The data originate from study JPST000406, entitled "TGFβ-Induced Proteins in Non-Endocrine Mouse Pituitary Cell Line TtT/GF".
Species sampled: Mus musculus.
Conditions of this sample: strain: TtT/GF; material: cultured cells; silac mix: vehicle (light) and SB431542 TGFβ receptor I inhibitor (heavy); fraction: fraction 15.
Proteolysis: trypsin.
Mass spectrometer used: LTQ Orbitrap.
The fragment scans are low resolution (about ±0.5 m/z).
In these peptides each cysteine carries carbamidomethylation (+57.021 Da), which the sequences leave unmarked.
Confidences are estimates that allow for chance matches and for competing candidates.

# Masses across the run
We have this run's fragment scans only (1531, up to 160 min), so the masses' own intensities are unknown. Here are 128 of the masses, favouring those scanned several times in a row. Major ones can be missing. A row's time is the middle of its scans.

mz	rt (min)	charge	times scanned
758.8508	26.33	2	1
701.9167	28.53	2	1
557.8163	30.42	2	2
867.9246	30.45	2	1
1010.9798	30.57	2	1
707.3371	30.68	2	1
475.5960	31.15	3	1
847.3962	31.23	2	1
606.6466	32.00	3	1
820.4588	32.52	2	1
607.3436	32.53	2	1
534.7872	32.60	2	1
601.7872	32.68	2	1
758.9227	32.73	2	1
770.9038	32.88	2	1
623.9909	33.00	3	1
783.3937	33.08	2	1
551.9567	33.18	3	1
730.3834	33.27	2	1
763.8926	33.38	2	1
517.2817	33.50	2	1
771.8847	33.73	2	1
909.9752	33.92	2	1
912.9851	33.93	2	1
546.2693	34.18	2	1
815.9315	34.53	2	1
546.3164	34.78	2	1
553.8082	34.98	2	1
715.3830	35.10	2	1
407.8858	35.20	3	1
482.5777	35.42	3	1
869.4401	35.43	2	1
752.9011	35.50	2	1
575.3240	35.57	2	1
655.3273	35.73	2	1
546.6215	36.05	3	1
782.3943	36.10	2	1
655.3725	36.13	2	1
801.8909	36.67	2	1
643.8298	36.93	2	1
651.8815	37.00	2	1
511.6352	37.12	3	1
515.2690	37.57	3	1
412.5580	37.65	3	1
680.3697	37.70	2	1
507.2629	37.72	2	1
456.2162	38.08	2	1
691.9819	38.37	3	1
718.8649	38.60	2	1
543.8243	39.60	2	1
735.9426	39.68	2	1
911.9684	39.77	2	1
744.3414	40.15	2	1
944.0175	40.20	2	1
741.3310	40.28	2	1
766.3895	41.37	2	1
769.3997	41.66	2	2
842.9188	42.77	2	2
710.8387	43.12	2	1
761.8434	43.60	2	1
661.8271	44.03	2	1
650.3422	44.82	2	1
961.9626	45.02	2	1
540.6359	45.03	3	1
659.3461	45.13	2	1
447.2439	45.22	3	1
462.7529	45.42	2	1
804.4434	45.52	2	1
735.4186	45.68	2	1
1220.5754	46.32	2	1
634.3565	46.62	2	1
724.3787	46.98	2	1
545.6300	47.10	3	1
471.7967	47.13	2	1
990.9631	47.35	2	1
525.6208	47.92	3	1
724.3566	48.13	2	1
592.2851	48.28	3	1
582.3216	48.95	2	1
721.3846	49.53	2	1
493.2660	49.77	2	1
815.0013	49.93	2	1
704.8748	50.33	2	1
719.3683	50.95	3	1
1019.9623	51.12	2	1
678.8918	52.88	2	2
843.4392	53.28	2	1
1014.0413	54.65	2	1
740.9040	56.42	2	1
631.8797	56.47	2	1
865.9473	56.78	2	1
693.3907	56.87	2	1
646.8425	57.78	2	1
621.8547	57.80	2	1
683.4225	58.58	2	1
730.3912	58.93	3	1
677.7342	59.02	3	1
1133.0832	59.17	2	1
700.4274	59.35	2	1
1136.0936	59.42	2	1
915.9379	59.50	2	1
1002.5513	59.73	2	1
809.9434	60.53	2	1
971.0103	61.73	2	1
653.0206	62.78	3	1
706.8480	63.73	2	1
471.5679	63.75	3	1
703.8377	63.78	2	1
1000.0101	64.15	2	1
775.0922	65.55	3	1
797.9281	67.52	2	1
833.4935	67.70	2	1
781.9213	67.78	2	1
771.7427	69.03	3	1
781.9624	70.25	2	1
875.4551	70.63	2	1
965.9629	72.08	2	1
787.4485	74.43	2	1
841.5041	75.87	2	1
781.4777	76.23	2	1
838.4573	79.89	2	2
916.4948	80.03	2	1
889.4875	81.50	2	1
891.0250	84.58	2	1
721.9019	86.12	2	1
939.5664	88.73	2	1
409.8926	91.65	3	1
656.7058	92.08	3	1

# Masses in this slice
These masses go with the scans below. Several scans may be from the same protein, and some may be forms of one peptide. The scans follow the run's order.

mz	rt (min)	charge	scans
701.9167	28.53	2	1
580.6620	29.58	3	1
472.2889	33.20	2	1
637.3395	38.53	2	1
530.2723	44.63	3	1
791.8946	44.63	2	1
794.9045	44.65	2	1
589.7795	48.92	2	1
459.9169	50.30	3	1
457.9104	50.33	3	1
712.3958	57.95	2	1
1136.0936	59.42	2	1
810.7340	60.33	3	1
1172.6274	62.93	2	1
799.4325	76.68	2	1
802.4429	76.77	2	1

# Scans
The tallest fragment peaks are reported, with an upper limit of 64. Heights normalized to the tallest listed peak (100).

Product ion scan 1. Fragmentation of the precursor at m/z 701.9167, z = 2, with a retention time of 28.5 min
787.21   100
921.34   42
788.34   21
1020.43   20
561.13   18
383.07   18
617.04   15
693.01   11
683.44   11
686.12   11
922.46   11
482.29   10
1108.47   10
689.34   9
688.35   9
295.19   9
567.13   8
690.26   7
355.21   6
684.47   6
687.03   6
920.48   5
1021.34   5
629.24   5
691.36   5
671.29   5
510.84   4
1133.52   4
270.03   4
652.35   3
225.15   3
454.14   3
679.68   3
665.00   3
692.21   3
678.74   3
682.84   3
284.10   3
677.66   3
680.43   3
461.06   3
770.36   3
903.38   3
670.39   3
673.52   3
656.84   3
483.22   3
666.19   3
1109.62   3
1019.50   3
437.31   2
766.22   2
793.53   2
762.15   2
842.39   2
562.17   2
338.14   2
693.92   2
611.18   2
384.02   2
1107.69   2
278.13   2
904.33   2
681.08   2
Candidate: VAVLVK[+6.0201]PEHENR[+6.0201]
Reliability: 99%
Protein: Phosphatidylinositol 3,4,5-trisphosphate 5-phosphatase 2 (Inppl1, Q6P549)
Peak identities: 270.03 b3; 295.19 y2; 355.21 a4; 383.07 b4; 384.02 b4 isotope; 454.14 a5; 482.29 b5; 483.22 b5 isotope; 510.84 y8++; 561.13 y4; 562.17 y4 isotope; 567.13 y9++; 617.04 y10++; 652.35 y11++; 693.01 precursor-H2O++; 787.21 y6; 788.34 y6 isotope; 842.39 b8; 903.38 y7-H2O; 921.34 y7; 922.46 y7 isotope; 1020.43 y8; 1021.34 y8 isotope; 1108.47 b10; 1109.62 b10 isotope; 1133.52 y9

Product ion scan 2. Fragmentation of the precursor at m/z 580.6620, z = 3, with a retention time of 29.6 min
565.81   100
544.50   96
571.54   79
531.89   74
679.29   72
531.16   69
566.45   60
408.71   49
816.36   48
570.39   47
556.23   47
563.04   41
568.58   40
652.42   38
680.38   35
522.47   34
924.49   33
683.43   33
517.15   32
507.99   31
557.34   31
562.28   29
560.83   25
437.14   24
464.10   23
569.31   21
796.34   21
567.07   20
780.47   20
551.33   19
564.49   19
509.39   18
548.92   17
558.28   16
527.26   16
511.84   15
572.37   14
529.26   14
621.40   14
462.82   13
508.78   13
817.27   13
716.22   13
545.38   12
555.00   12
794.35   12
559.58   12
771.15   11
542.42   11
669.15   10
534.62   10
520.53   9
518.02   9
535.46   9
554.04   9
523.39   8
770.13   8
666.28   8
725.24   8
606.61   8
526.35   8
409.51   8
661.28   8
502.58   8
Candidate: R[+6.0201]K[+6.0201]QEELQHLEQQR[+6.0201]
Reliability: 99%
Protein: Plectin (Plec, Q9QXS1)
Peak identities: 408.71 y6++; 437.14 y3; 462.82 b7++; 526.35 a4; 529.26 y8++; 531.16 b8++; 652.42 b10++; 661.28 y5-H2O; 666.28 b5-NH3; 679.29 y5; 680.38 y5 isotope; 683.43 b5; 716.22 b11++; 780.47 b12++ or y12-H2O++; 796.34 b6; 816.36 y6; 817.27 y6 isotope; 924.49 b7

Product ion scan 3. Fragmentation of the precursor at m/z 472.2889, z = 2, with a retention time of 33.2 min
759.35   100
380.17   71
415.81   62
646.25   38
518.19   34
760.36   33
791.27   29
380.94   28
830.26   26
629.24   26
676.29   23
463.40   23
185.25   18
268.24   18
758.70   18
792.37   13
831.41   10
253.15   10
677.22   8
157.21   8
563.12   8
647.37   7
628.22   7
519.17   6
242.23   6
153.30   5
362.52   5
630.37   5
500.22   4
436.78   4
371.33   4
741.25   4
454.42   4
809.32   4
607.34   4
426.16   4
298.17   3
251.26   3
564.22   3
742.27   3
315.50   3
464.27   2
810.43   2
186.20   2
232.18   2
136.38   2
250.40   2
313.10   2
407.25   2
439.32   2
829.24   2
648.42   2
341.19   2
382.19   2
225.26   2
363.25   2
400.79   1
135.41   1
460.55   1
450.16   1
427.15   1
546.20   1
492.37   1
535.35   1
Candidate: IAIQHLDK[+6.0201]
Reliability: 99%
Protein: T-complex protein 1 subunit epsilon (Cct5, P80316)
Peak identities: 157.21 a2; 185.25 b2; 268.24 y2; 298.17 b3; 380.17 y6++; 415.81 y7++; 426.16 b4; 427.15 b4 isotope; 463.40 precursor-H2O++; 500.22 y4-H2O; 518.19 y4; 519.17 y4 isotope; 563.12 b5; 564.22 b5 isotope; 628.22 y5-H2O; 629.24 y5-NH3; 630.37 y5-NH3 isotope; 646.25 y5; 647.37 y5 isotope; 676.29 b6; 677.22 b6 isotope; 741.25 y6-H2O; 759.35 y6; 760.36 y6 isotope; 791.27 b7; 792.37 b7 isotope; 830.26 y7; 831.41 y7 isotope

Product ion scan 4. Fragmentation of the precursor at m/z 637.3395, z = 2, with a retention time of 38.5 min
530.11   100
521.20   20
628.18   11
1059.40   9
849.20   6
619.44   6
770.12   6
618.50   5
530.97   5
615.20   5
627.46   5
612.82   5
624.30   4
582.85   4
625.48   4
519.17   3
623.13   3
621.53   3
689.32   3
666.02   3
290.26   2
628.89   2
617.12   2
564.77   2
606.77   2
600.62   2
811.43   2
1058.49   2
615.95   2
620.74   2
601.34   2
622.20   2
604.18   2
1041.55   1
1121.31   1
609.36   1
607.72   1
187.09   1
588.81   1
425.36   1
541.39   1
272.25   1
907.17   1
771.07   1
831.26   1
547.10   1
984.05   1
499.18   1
Candidate: TLPLCAVGGDHK[+6.0201]
Reliability: 99%
Protein: Nucleoporin Nup37 (Nup37, Q9CWU9)
Peak identities: 290.26 y2; 519.17 y5; 521.20 y10-H2O++; 530.11 y10++; 628.18 precursor-H2O++; 689.32 y7; 849.20 y8; 1059.40 y10

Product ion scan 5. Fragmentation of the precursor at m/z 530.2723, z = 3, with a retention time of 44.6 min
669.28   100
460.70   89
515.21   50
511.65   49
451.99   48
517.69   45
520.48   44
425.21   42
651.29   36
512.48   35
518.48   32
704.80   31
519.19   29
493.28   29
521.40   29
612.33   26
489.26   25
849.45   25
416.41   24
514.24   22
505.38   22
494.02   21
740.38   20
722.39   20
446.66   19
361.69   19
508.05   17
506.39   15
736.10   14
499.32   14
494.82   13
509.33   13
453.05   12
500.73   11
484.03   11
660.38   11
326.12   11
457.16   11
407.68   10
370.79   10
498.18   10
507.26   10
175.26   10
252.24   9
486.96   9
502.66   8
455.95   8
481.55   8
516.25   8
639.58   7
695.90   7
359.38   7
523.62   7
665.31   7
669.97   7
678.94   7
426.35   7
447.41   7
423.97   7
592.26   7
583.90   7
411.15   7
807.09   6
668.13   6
Candidate: AHNQDLGLAGSCLAR[+6.0201]
Reliability: 99%
Protein: Collagen alpha-2(IV) chain (Col4a2, P08122)
Peak identities: 252.24 y2; 370.79 y7++; 416.41 b8-H2O++; 425.21 b8++; 455.95 y9++; 460.70 b9++; 489.26 b10++; 612.33 y5; 660.38 b13-H2O++; 669.28 y6 or b13++; 695.90 b14-H2O++; 704.80 b14++; 740.38 y7; 849.45 b8

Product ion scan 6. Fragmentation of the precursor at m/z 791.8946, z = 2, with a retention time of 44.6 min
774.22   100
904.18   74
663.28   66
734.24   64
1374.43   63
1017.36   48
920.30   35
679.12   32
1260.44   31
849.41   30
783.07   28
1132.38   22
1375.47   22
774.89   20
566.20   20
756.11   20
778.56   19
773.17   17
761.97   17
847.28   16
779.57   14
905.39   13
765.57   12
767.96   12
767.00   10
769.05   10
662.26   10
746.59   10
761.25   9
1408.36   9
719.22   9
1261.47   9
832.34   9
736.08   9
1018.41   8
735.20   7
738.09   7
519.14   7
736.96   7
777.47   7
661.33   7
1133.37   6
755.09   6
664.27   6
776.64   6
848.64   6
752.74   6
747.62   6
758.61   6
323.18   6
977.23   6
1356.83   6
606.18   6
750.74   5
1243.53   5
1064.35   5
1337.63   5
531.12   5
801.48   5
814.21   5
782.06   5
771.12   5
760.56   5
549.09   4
Relative to scan 5, this peptide measures about 6.02 Da lighter. The peaks in common include scan 5's b8. Moved by the same mass: scan 5's y5 to 606.18, y7 to 734.24.
Candidate: AHNQDLGLAGSCLAR
Reliability: 99%
Protein: Collagen alpha-2(IV) chain (Col4a2, P08122)
Peak identities: 519.14 y4; 549.09 b5-NH3; 566.20 b5; 606.18 y5; 662.26 b6-NH3; 663.28 y6; 664.27 y6 isotope; 679.12 b6; 719.22 b7-NH3; 734.24 y7; 735.20 y7 isotope; 736.08 b7; 756.11 y14++; 847.28 y8; 849.41 b8; 904.18 y9; 920.30 b9; 977.23 b10; 1017.36 y10; 1018.41 y10 isotope; 1064.35 b11; 1132.38 y11; 1133.37 y11 isotope; 1243.53 y12-NH3; 1260.44 y12; 1261.47 y12 isotope; 1374.43 y13; 1375.47 y13 isotope; 1408.36 b14

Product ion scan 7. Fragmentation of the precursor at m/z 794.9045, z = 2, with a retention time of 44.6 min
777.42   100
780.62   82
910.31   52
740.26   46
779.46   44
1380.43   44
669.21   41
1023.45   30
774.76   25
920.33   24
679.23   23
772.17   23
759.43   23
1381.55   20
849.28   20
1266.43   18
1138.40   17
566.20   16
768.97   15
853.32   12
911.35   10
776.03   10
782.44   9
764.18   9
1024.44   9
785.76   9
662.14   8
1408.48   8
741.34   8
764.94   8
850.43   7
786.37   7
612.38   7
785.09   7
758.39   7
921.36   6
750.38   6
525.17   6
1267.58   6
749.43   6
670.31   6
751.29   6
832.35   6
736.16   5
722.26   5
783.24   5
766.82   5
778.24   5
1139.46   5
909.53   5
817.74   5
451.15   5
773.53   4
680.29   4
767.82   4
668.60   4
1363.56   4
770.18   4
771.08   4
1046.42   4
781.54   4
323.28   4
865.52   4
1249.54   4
Relative to scan 6, the neutral mass is about 6.02 Da heavier. The peaks in common include scan 6's b5, b6, b7, b8, b9 and b14. Moved by the same mass: scan 6's y4 to 525.17, y6 to 669.21, y7 to 740.26, y8 to 853.32, y9 to 910.31.
Candidate: AHNQDLGLAGSCLAR[+6.0201]
Reliability: 99%
Protein: Collagen alpha-2(IV) chain (Col4a2, P08122)
Peak identities: 451.15 b4; 525.17 y4; 566.20 b5; 662.14 b6-NH3; 669.21 y6; 670.31 y6 isotope; 679.23 b6; 680.29 b6 isotope; 722.26 y7-H2O; 736.16 b7; 740.26 y7; 741.34 y7 isotope; 759.43 y14++; 785.76 precursor-H2O++; 832.35 b8-NH3; 849.28 b8; 850.43 b8 isotope; 853.32 y8; 910.31 y9; 911.35 y9 isotope; 920.33 b9; 921.36 b9 isotope; 1023.45 y10; 1024.44 y10 isotope; 1046.42 b11-H2O; 1138.40 y11; 1139.46 y11 isotope; 1249.54 y12-NH3; 1266.43 y12; 1267.58 y12 isotope; 1363.56 y13-NH3; 1380.43 y13; 1381.55 y13 isotope; 1408.48 b14

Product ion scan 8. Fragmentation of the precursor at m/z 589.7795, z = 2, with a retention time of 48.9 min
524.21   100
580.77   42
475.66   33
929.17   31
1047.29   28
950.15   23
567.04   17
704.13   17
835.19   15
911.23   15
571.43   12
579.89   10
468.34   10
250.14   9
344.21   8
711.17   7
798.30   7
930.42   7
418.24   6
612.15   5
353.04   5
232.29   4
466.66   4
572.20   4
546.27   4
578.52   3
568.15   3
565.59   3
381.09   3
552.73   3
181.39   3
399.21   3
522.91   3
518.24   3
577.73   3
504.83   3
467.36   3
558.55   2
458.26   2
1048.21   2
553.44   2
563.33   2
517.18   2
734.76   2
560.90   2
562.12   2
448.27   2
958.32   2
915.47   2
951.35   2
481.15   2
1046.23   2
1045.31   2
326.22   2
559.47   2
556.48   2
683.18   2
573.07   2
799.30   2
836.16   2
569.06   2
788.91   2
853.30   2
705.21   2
Candidate: MPDMHVSMPK[+6.0201]
Reliability: 99%
Protein: AHNAK nucleoprotein (Ahnak, E9Q616)
Peak identities: 250.14 y2; 381.09 y3; 418.24 y7++; 468.34 y4; 475.66 y8++; 524.21 y9++; 567.04 y5; 568.15 y5 isotope; 580.77 precursor-H2O++; 612.15 b5; 704.13 y6; 705.21 y6 isotope; 711.17 b6; 798.30 b7; 799.30 b7 isotope; 835.19 y7; 836.16 y7 isotope; 911.23 b8-H2O; 929.17 b8; 950.15 y8; 1047.29 y9; 1048.21 y9 isotope

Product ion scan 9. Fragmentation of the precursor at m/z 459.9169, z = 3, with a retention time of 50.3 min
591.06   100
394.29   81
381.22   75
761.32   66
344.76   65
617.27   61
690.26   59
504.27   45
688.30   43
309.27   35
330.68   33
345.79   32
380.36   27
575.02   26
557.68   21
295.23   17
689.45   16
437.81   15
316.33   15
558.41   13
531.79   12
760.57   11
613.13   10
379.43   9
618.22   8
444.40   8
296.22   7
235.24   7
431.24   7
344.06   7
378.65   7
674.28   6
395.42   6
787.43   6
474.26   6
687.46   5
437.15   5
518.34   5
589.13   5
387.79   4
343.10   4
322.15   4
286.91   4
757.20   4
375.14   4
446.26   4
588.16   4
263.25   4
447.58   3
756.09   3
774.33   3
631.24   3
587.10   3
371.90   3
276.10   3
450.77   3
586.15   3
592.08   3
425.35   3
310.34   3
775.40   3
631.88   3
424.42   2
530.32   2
Candidate: GHVPLIAVCDYK[+6.0201]
Reliability: 99%
Protein: Plectin (Plec, Q9QXS1)
Peak identities: 276.10 b3-H2O; 309.27 b6++; 316.33 y2; 344.76 b7++; 381.22 y6++; 394.29 b8++; 431.24 y3; 437.81 y7++; 504.27 b5; 531.79 b10++; 591.06 y4; 592.08 y4 isotope; 613.13 b11++; 617.27 b6; 618.22 b6 isotope; 688.30 b7; 689.45 b7 isotope; 690.26 y5; 761.32 y6; 787.43 b8

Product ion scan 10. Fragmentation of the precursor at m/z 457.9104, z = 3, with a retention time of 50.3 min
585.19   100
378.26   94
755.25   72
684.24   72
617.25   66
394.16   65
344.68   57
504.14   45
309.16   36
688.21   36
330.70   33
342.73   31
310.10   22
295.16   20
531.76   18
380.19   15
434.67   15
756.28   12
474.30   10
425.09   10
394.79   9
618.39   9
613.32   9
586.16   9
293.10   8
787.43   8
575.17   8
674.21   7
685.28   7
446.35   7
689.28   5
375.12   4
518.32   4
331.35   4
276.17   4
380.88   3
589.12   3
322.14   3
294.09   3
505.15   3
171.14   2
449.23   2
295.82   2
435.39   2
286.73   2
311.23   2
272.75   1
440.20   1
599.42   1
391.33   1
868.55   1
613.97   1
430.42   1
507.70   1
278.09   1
Compared with scan 9, the neutral mass is about 6.02 Da lighter. The peaks in common include that scan's b6, b6++, b7, b7++, b8, b8++, b10++ and b11++. Moved by the same mass: scan 9's y2 to 310.10, y3 to 425.09, y4 to 585.19, y5 to 684.24, y6 to 755.25.
Candidate: GHVPLIAVCDYK
Reliability: 99%
Protein: Plectin (Plec, Q9QXS1)
Peak identities: 276.17 b3-H2O; 293.10 y2-NH3 or y4++; 294.09 b3; 309.16 b6++; 310.10 y2; 342.73 y5++; 344.68 b7++; 378.26 y6++; 394.16 b8++; 425.09 y3; 434.67 y7++; 474.30 b9++; 504.14 b5; 505.15 b5 isotope; 531.76 b10++; 585.19 y4; 586.16 y4 isotope; 589.12 y10++; 613.32 b11++; 617.25 b6; 618.39 b6 isotope; 684.24 y5; 685.28 y5 isotope; 688.21 b7; 689.28 b7 isotope; 755.25 y6; 756.28 y6 isotope; 787.43 b8

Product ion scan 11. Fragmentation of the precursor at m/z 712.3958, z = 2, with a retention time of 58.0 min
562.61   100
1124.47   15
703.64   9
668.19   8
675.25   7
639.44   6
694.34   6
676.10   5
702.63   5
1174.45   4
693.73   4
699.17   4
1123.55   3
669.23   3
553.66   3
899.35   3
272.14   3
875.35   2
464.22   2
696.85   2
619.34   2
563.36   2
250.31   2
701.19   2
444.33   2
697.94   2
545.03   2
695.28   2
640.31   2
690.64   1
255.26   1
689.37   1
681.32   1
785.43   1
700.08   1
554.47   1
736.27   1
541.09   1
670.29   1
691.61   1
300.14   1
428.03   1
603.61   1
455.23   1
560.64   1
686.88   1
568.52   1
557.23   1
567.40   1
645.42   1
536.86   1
Candidate: WLPQNDLLGHPK[+6.0201]
Reliability: 50%
Alternatives: WIPQNDLLGHPK[+6.0201] (prob. 50%)
The I/L forms fit the peaks equally well.
Protein: UDP-glucuronosyltransferase 2B17 (Ugt2b17, P17717) (or a close relative)
Peak identities under the best match: 272.14 a2; 562.61 y10++; 619.34 y11++; 639.44 b5; 640.31 b5 isotope; 703.64 precursor-H2O++; 899.35 y8; 1124.47 y10; 1174.45 b10

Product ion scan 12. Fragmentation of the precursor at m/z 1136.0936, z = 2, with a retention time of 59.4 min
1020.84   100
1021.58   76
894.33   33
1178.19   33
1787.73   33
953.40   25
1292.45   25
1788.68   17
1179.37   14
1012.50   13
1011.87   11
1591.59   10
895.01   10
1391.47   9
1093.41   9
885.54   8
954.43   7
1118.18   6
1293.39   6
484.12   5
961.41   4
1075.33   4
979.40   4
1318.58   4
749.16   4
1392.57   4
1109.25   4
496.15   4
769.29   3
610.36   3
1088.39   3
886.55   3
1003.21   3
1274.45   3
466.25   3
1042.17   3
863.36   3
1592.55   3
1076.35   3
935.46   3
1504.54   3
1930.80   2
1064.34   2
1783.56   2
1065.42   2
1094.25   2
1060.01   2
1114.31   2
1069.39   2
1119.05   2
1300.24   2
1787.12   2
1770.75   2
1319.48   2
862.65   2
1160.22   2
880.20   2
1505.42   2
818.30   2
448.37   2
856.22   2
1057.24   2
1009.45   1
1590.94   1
Candidate: TEPGVPVSLVNPQPSSGHFSTK[+6.0201]
Reliability: 99%
Protein: Leucine--tRNA ligase, cytoplasmic (Lars1, Q8BMJ2)
Peak identities: 484.12 b5; 749.16 b8-H2O; 769.29 y7; 856.22 y8; 894.33 y17++; 953.40 y9; 954.43 y9 isotope; 961.41 b10-H2O; 979.40 b10; 1011.87 y20-H2O++; 1020.84 y20++; 1064.34 y10-NH3; 1075.33 b11-H2O; 1093.41 b11; 1094.25 b11 isotope; 1178.19 y11; 1179.37 y11 isotope; 1274.45 y12-H2O; 1292.45 y12; 1293.39 y12 isotope; 1318.58 b13; 1319.48 b13 isotope; 1391.47 y13; 1392.57 y13 isotope; 1504.54 y14; 1505.42 y14 isotope; 1591.59 y15; 1592.55 y15 isotope; 1770.75 y17-NH3; 1787.73 y17; 1788.68 y17 isotope; 1930.80 b19

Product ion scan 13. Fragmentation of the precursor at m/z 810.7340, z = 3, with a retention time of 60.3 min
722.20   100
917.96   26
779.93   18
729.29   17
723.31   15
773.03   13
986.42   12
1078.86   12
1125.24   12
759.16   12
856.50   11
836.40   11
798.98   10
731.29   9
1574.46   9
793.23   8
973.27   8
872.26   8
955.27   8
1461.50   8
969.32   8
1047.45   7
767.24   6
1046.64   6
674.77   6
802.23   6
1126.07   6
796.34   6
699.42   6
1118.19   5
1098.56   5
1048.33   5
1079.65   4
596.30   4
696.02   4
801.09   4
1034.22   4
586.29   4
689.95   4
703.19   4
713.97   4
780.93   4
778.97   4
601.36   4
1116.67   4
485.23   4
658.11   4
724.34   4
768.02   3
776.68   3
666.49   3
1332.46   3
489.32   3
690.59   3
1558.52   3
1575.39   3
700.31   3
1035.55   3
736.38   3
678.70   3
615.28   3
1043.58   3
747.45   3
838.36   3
Candidate: ICANHYITPMMELK[+6.0201]PNAGSDR[+6.0201]
Reliability: 99%
Protein: Ran-specific GTPase-activating protein (Ranbp1, P34022)
Peak identities: 485.23 y9++; 601.36 b10++; 615.28 y11++; 722.20 y7; 723.31 y7 isotope; 729.29 y13++; 731.29 b12++; 759.16 b6; 773.03 y20+++; 779.93 y14++; 836.40 y15++; 838.36 y8-H2O; 856.50 y8; 872.26 b7; 917.96 y16++; 955.27 b8-H2O; 969.32 y9; 973.27 b8; 986.42 y17++; 1043.58 y18++; 1078.86 y19++; 1098.56 y10; 1125.24 b20++; 1332.46 b11; 1461.50 b12; 1574.46 b13; 1575.39 b13 isotope

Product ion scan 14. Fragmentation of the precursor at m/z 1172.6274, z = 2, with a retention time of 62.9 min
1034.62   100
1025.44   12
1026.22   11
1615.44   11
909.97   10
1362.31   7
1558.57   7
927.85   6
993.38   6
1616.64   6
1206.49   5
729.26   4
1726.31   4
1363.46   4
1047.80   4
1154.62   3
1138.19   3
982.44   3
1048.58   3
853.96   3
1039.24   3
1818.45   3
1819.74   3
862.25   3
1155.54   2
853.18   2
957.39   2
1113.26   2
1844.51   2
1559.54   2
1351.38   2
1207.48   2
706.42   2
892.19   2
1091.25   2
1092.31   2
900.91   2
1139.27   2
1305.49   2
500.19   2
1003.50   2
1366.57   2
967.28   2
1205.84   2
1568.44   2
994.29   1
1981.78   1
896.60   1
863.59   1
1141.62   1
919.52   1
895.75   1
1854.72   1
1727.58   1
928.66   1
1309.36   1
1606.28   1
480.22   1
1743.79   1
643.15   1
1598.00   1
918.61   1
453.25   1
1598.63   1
Candidate: YIPVQQGPVGVNVTYGGDHIPK[+6.0201]
Reliability: 99%
Protein: Filamin-A (Flna, Q8BTM8)
Peak identities: 982.44 b9; 993.38 y9; 994.29 y9 isotope; 1025.44 y20-H2O++; 1034.62 y20++; 1039.24 b10; 1047.80 b20++; 1138.19 b11; 1139.27 b11 isotope; 1206.49 y11; 1207.48 y11 isotope; 1351.38 b13; 1362.31 y13; 1363.46 y13 isotope; 1558.57 y15; 1559.54 y15 isotope; 1615.44 y16 or b15; 1844.51 b18; 1981.78 b19

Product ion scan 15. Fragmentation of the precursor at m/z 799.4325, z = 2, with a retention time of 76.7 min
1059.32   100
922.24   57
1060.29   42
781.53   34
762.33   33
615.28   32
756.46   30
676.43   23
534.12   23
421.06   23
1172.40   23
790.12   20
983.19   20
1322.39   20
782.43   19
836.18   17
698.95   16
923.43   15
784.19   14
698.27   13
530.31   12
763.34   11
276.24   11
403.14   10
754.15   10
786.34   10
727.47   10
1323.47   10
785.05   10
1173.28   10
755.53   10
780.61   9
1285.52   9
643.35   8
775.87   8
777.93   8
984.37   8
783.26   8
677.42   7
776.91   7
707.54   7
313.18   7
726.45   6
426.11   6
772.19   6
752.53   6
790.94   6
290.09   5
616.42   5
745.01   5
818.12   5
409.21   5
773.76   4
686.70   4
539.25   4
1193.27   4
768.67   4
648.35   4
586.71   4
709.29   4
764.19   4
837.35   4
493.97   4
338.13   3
Candidate: ALQLLHCFPLETR
Reliability: 99%
Protein: Ubiquitin-like modifier-activating enzyme 6 (Uba6, Q8C7R4)
Peak identities: 276.24 y2; 313.18 b3; 409.21 b4-NH3; 426.11 b4; 530.31 y8++; 539.25 b5; 586.71 y9++; 615.28 y5; 616.42 y5 isotope; 643.35 y10++; 648.35 a6; 676.43 b6; 677.42 b6 isotope; 698.27 y11-H2O++; 762.33 y6; 763.34 y6 isotope; 790.12 precursor-H2O++; 818.12 b7-H2O; 836.18 b7; 837.35 b7 isotope; 922.24 y7; 923.43 y7 isotope; 983.19 b8; 984.37 b8 isotope; 1059.32 y8; 1060.29 y8 isotope; 1172.40 y9; 1173.28 y9 isotope; 1285.52 y10; 1322.39 b11; 1323.47 b11 isotope

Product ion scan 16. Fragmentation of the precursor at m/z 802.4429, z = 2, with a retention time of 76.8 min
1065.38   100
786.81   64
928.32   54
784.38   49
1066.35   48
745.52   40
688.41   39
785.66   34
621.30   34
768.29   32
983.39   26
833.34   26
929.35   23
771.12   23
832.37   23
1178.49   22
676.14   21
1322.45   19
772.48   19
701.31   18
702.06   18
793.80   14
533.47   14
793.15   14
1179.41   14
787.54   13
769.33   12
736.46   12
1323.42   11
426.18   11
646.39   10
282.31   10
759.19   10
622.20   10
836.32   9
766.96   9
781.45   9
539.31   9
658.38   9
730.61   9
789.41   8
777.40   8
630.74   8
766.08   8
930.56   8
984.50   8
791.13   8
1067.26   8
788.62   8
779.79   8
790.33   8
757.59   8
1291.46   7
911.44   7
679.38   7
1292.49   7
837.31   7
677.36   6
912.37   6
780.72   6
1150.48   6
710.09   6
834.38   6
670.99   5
Against scan 15, this peptide measures about 6.02 Da heavier. Recurring here: scan 15's b4, b5, b6, b7, b8 and b11. Moved by the same mass: that scan's y5 to 621.30, y6 to 768.29, y7 to 928.32, y8 to 1065.38, y9 to 1178.49.
Candidate: ALQLLHCFPLETR[+6.0201]
Reliability: 99%
Protein: Ubiquitin-like modifier-activating enzyme 6 (Uba6, Q8C7R4)
Peak identities: 426.18 b4; 539.31 b5; 621.30 y5; 622.20 y5 isotope; 646.39 y10++; 676.14 b6; 701.31 y11-H2O++; 766.96 y12++; 768.29 y6; 769.33 y6 isotope; 793.15 precursor-H2O++; 836.32 b7; 911.44 y7-NH3; 928.32 y7; 929.35 y7 isotope; 983.39 b8; 984.50 b8 isotope; 1065.38 y8; 1066.35 y8 isotope; 1178.49 y9; 1179.41 y9 isotope; 1291.46 y10; 1292.49 y10 isotope; 1322.45 b11; 1323.42 b11 isotope

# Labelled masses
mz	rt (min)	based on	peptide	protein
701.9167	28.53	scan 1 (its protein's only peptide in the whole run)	VAVLVK[+6.0201]PEHENR[+6.0201]	Inppl1 (rests on one peptide)
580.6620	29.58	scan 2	R[+6.0201]K[+6.0201]QEELQHLEQQR[+6.0201]	Plec
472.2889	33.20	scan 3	IAIQHLDK[+6.0201]	Cct5
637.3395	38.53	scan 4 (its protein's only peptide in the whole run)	TLPLCAVGGDHK[+6.0201]	Nup37 (rests on one peptide)
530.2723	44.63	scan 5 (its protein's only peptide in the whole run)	AHNQDLGLAGSCLAR[+6.0201]	Col4a2 (rests on one peptide)
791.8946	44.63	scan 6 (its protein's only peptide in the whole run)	AHNQDLGLAGSCLAR	Col4a2 (rests on one peptide)
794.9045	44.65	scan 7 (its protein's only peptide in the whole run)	AHNQDLGLAGSCLAR[+6.0201]	Col4a2 (rests on one peptide)
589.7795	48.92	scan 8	MPDMHVSMPK[+6.0201]	Ahnak
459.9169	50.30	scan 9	GHVPLIAVCDYK[+6.0201]	Plec
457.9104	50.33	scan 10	GHVPLIAVCDYK	Plec
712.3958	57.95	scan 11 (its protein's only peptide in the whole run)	WLPQNDLLGHPK[+6.0201] (I or L uncertain)	Ugt2b17 (or a close relative) (rests on one peptide)
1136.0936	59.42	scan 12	TEPGVPVSLVNPQPSSGHFSTK[+6.0201]	Lars1
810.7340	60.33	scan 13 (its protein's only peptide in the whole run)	ICANHYITPMMELK[+6.0201]PNAGSDR[+6.0201]	Ranbp1 (rests on one peptide)
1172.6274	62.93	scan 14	YIPVQQGPVGVNVTYGGDHIPK[+6.0201]	Flna
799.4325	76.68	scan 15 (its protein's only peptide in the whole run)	ALQLLHCFPLETR	Uba6 (rests on one peptide)
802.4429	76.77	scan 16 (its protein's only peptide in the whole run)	ALQLLHCFPLETR[+6.0201]	Uba6 (rests on one peptide)

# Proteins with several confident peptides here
- Scans 2, 9 and 10: 2 peptides of Plectin (Plec, Q9QXS1). These scans cover residues 950-961 and 2713-2725 of its 4691 residues.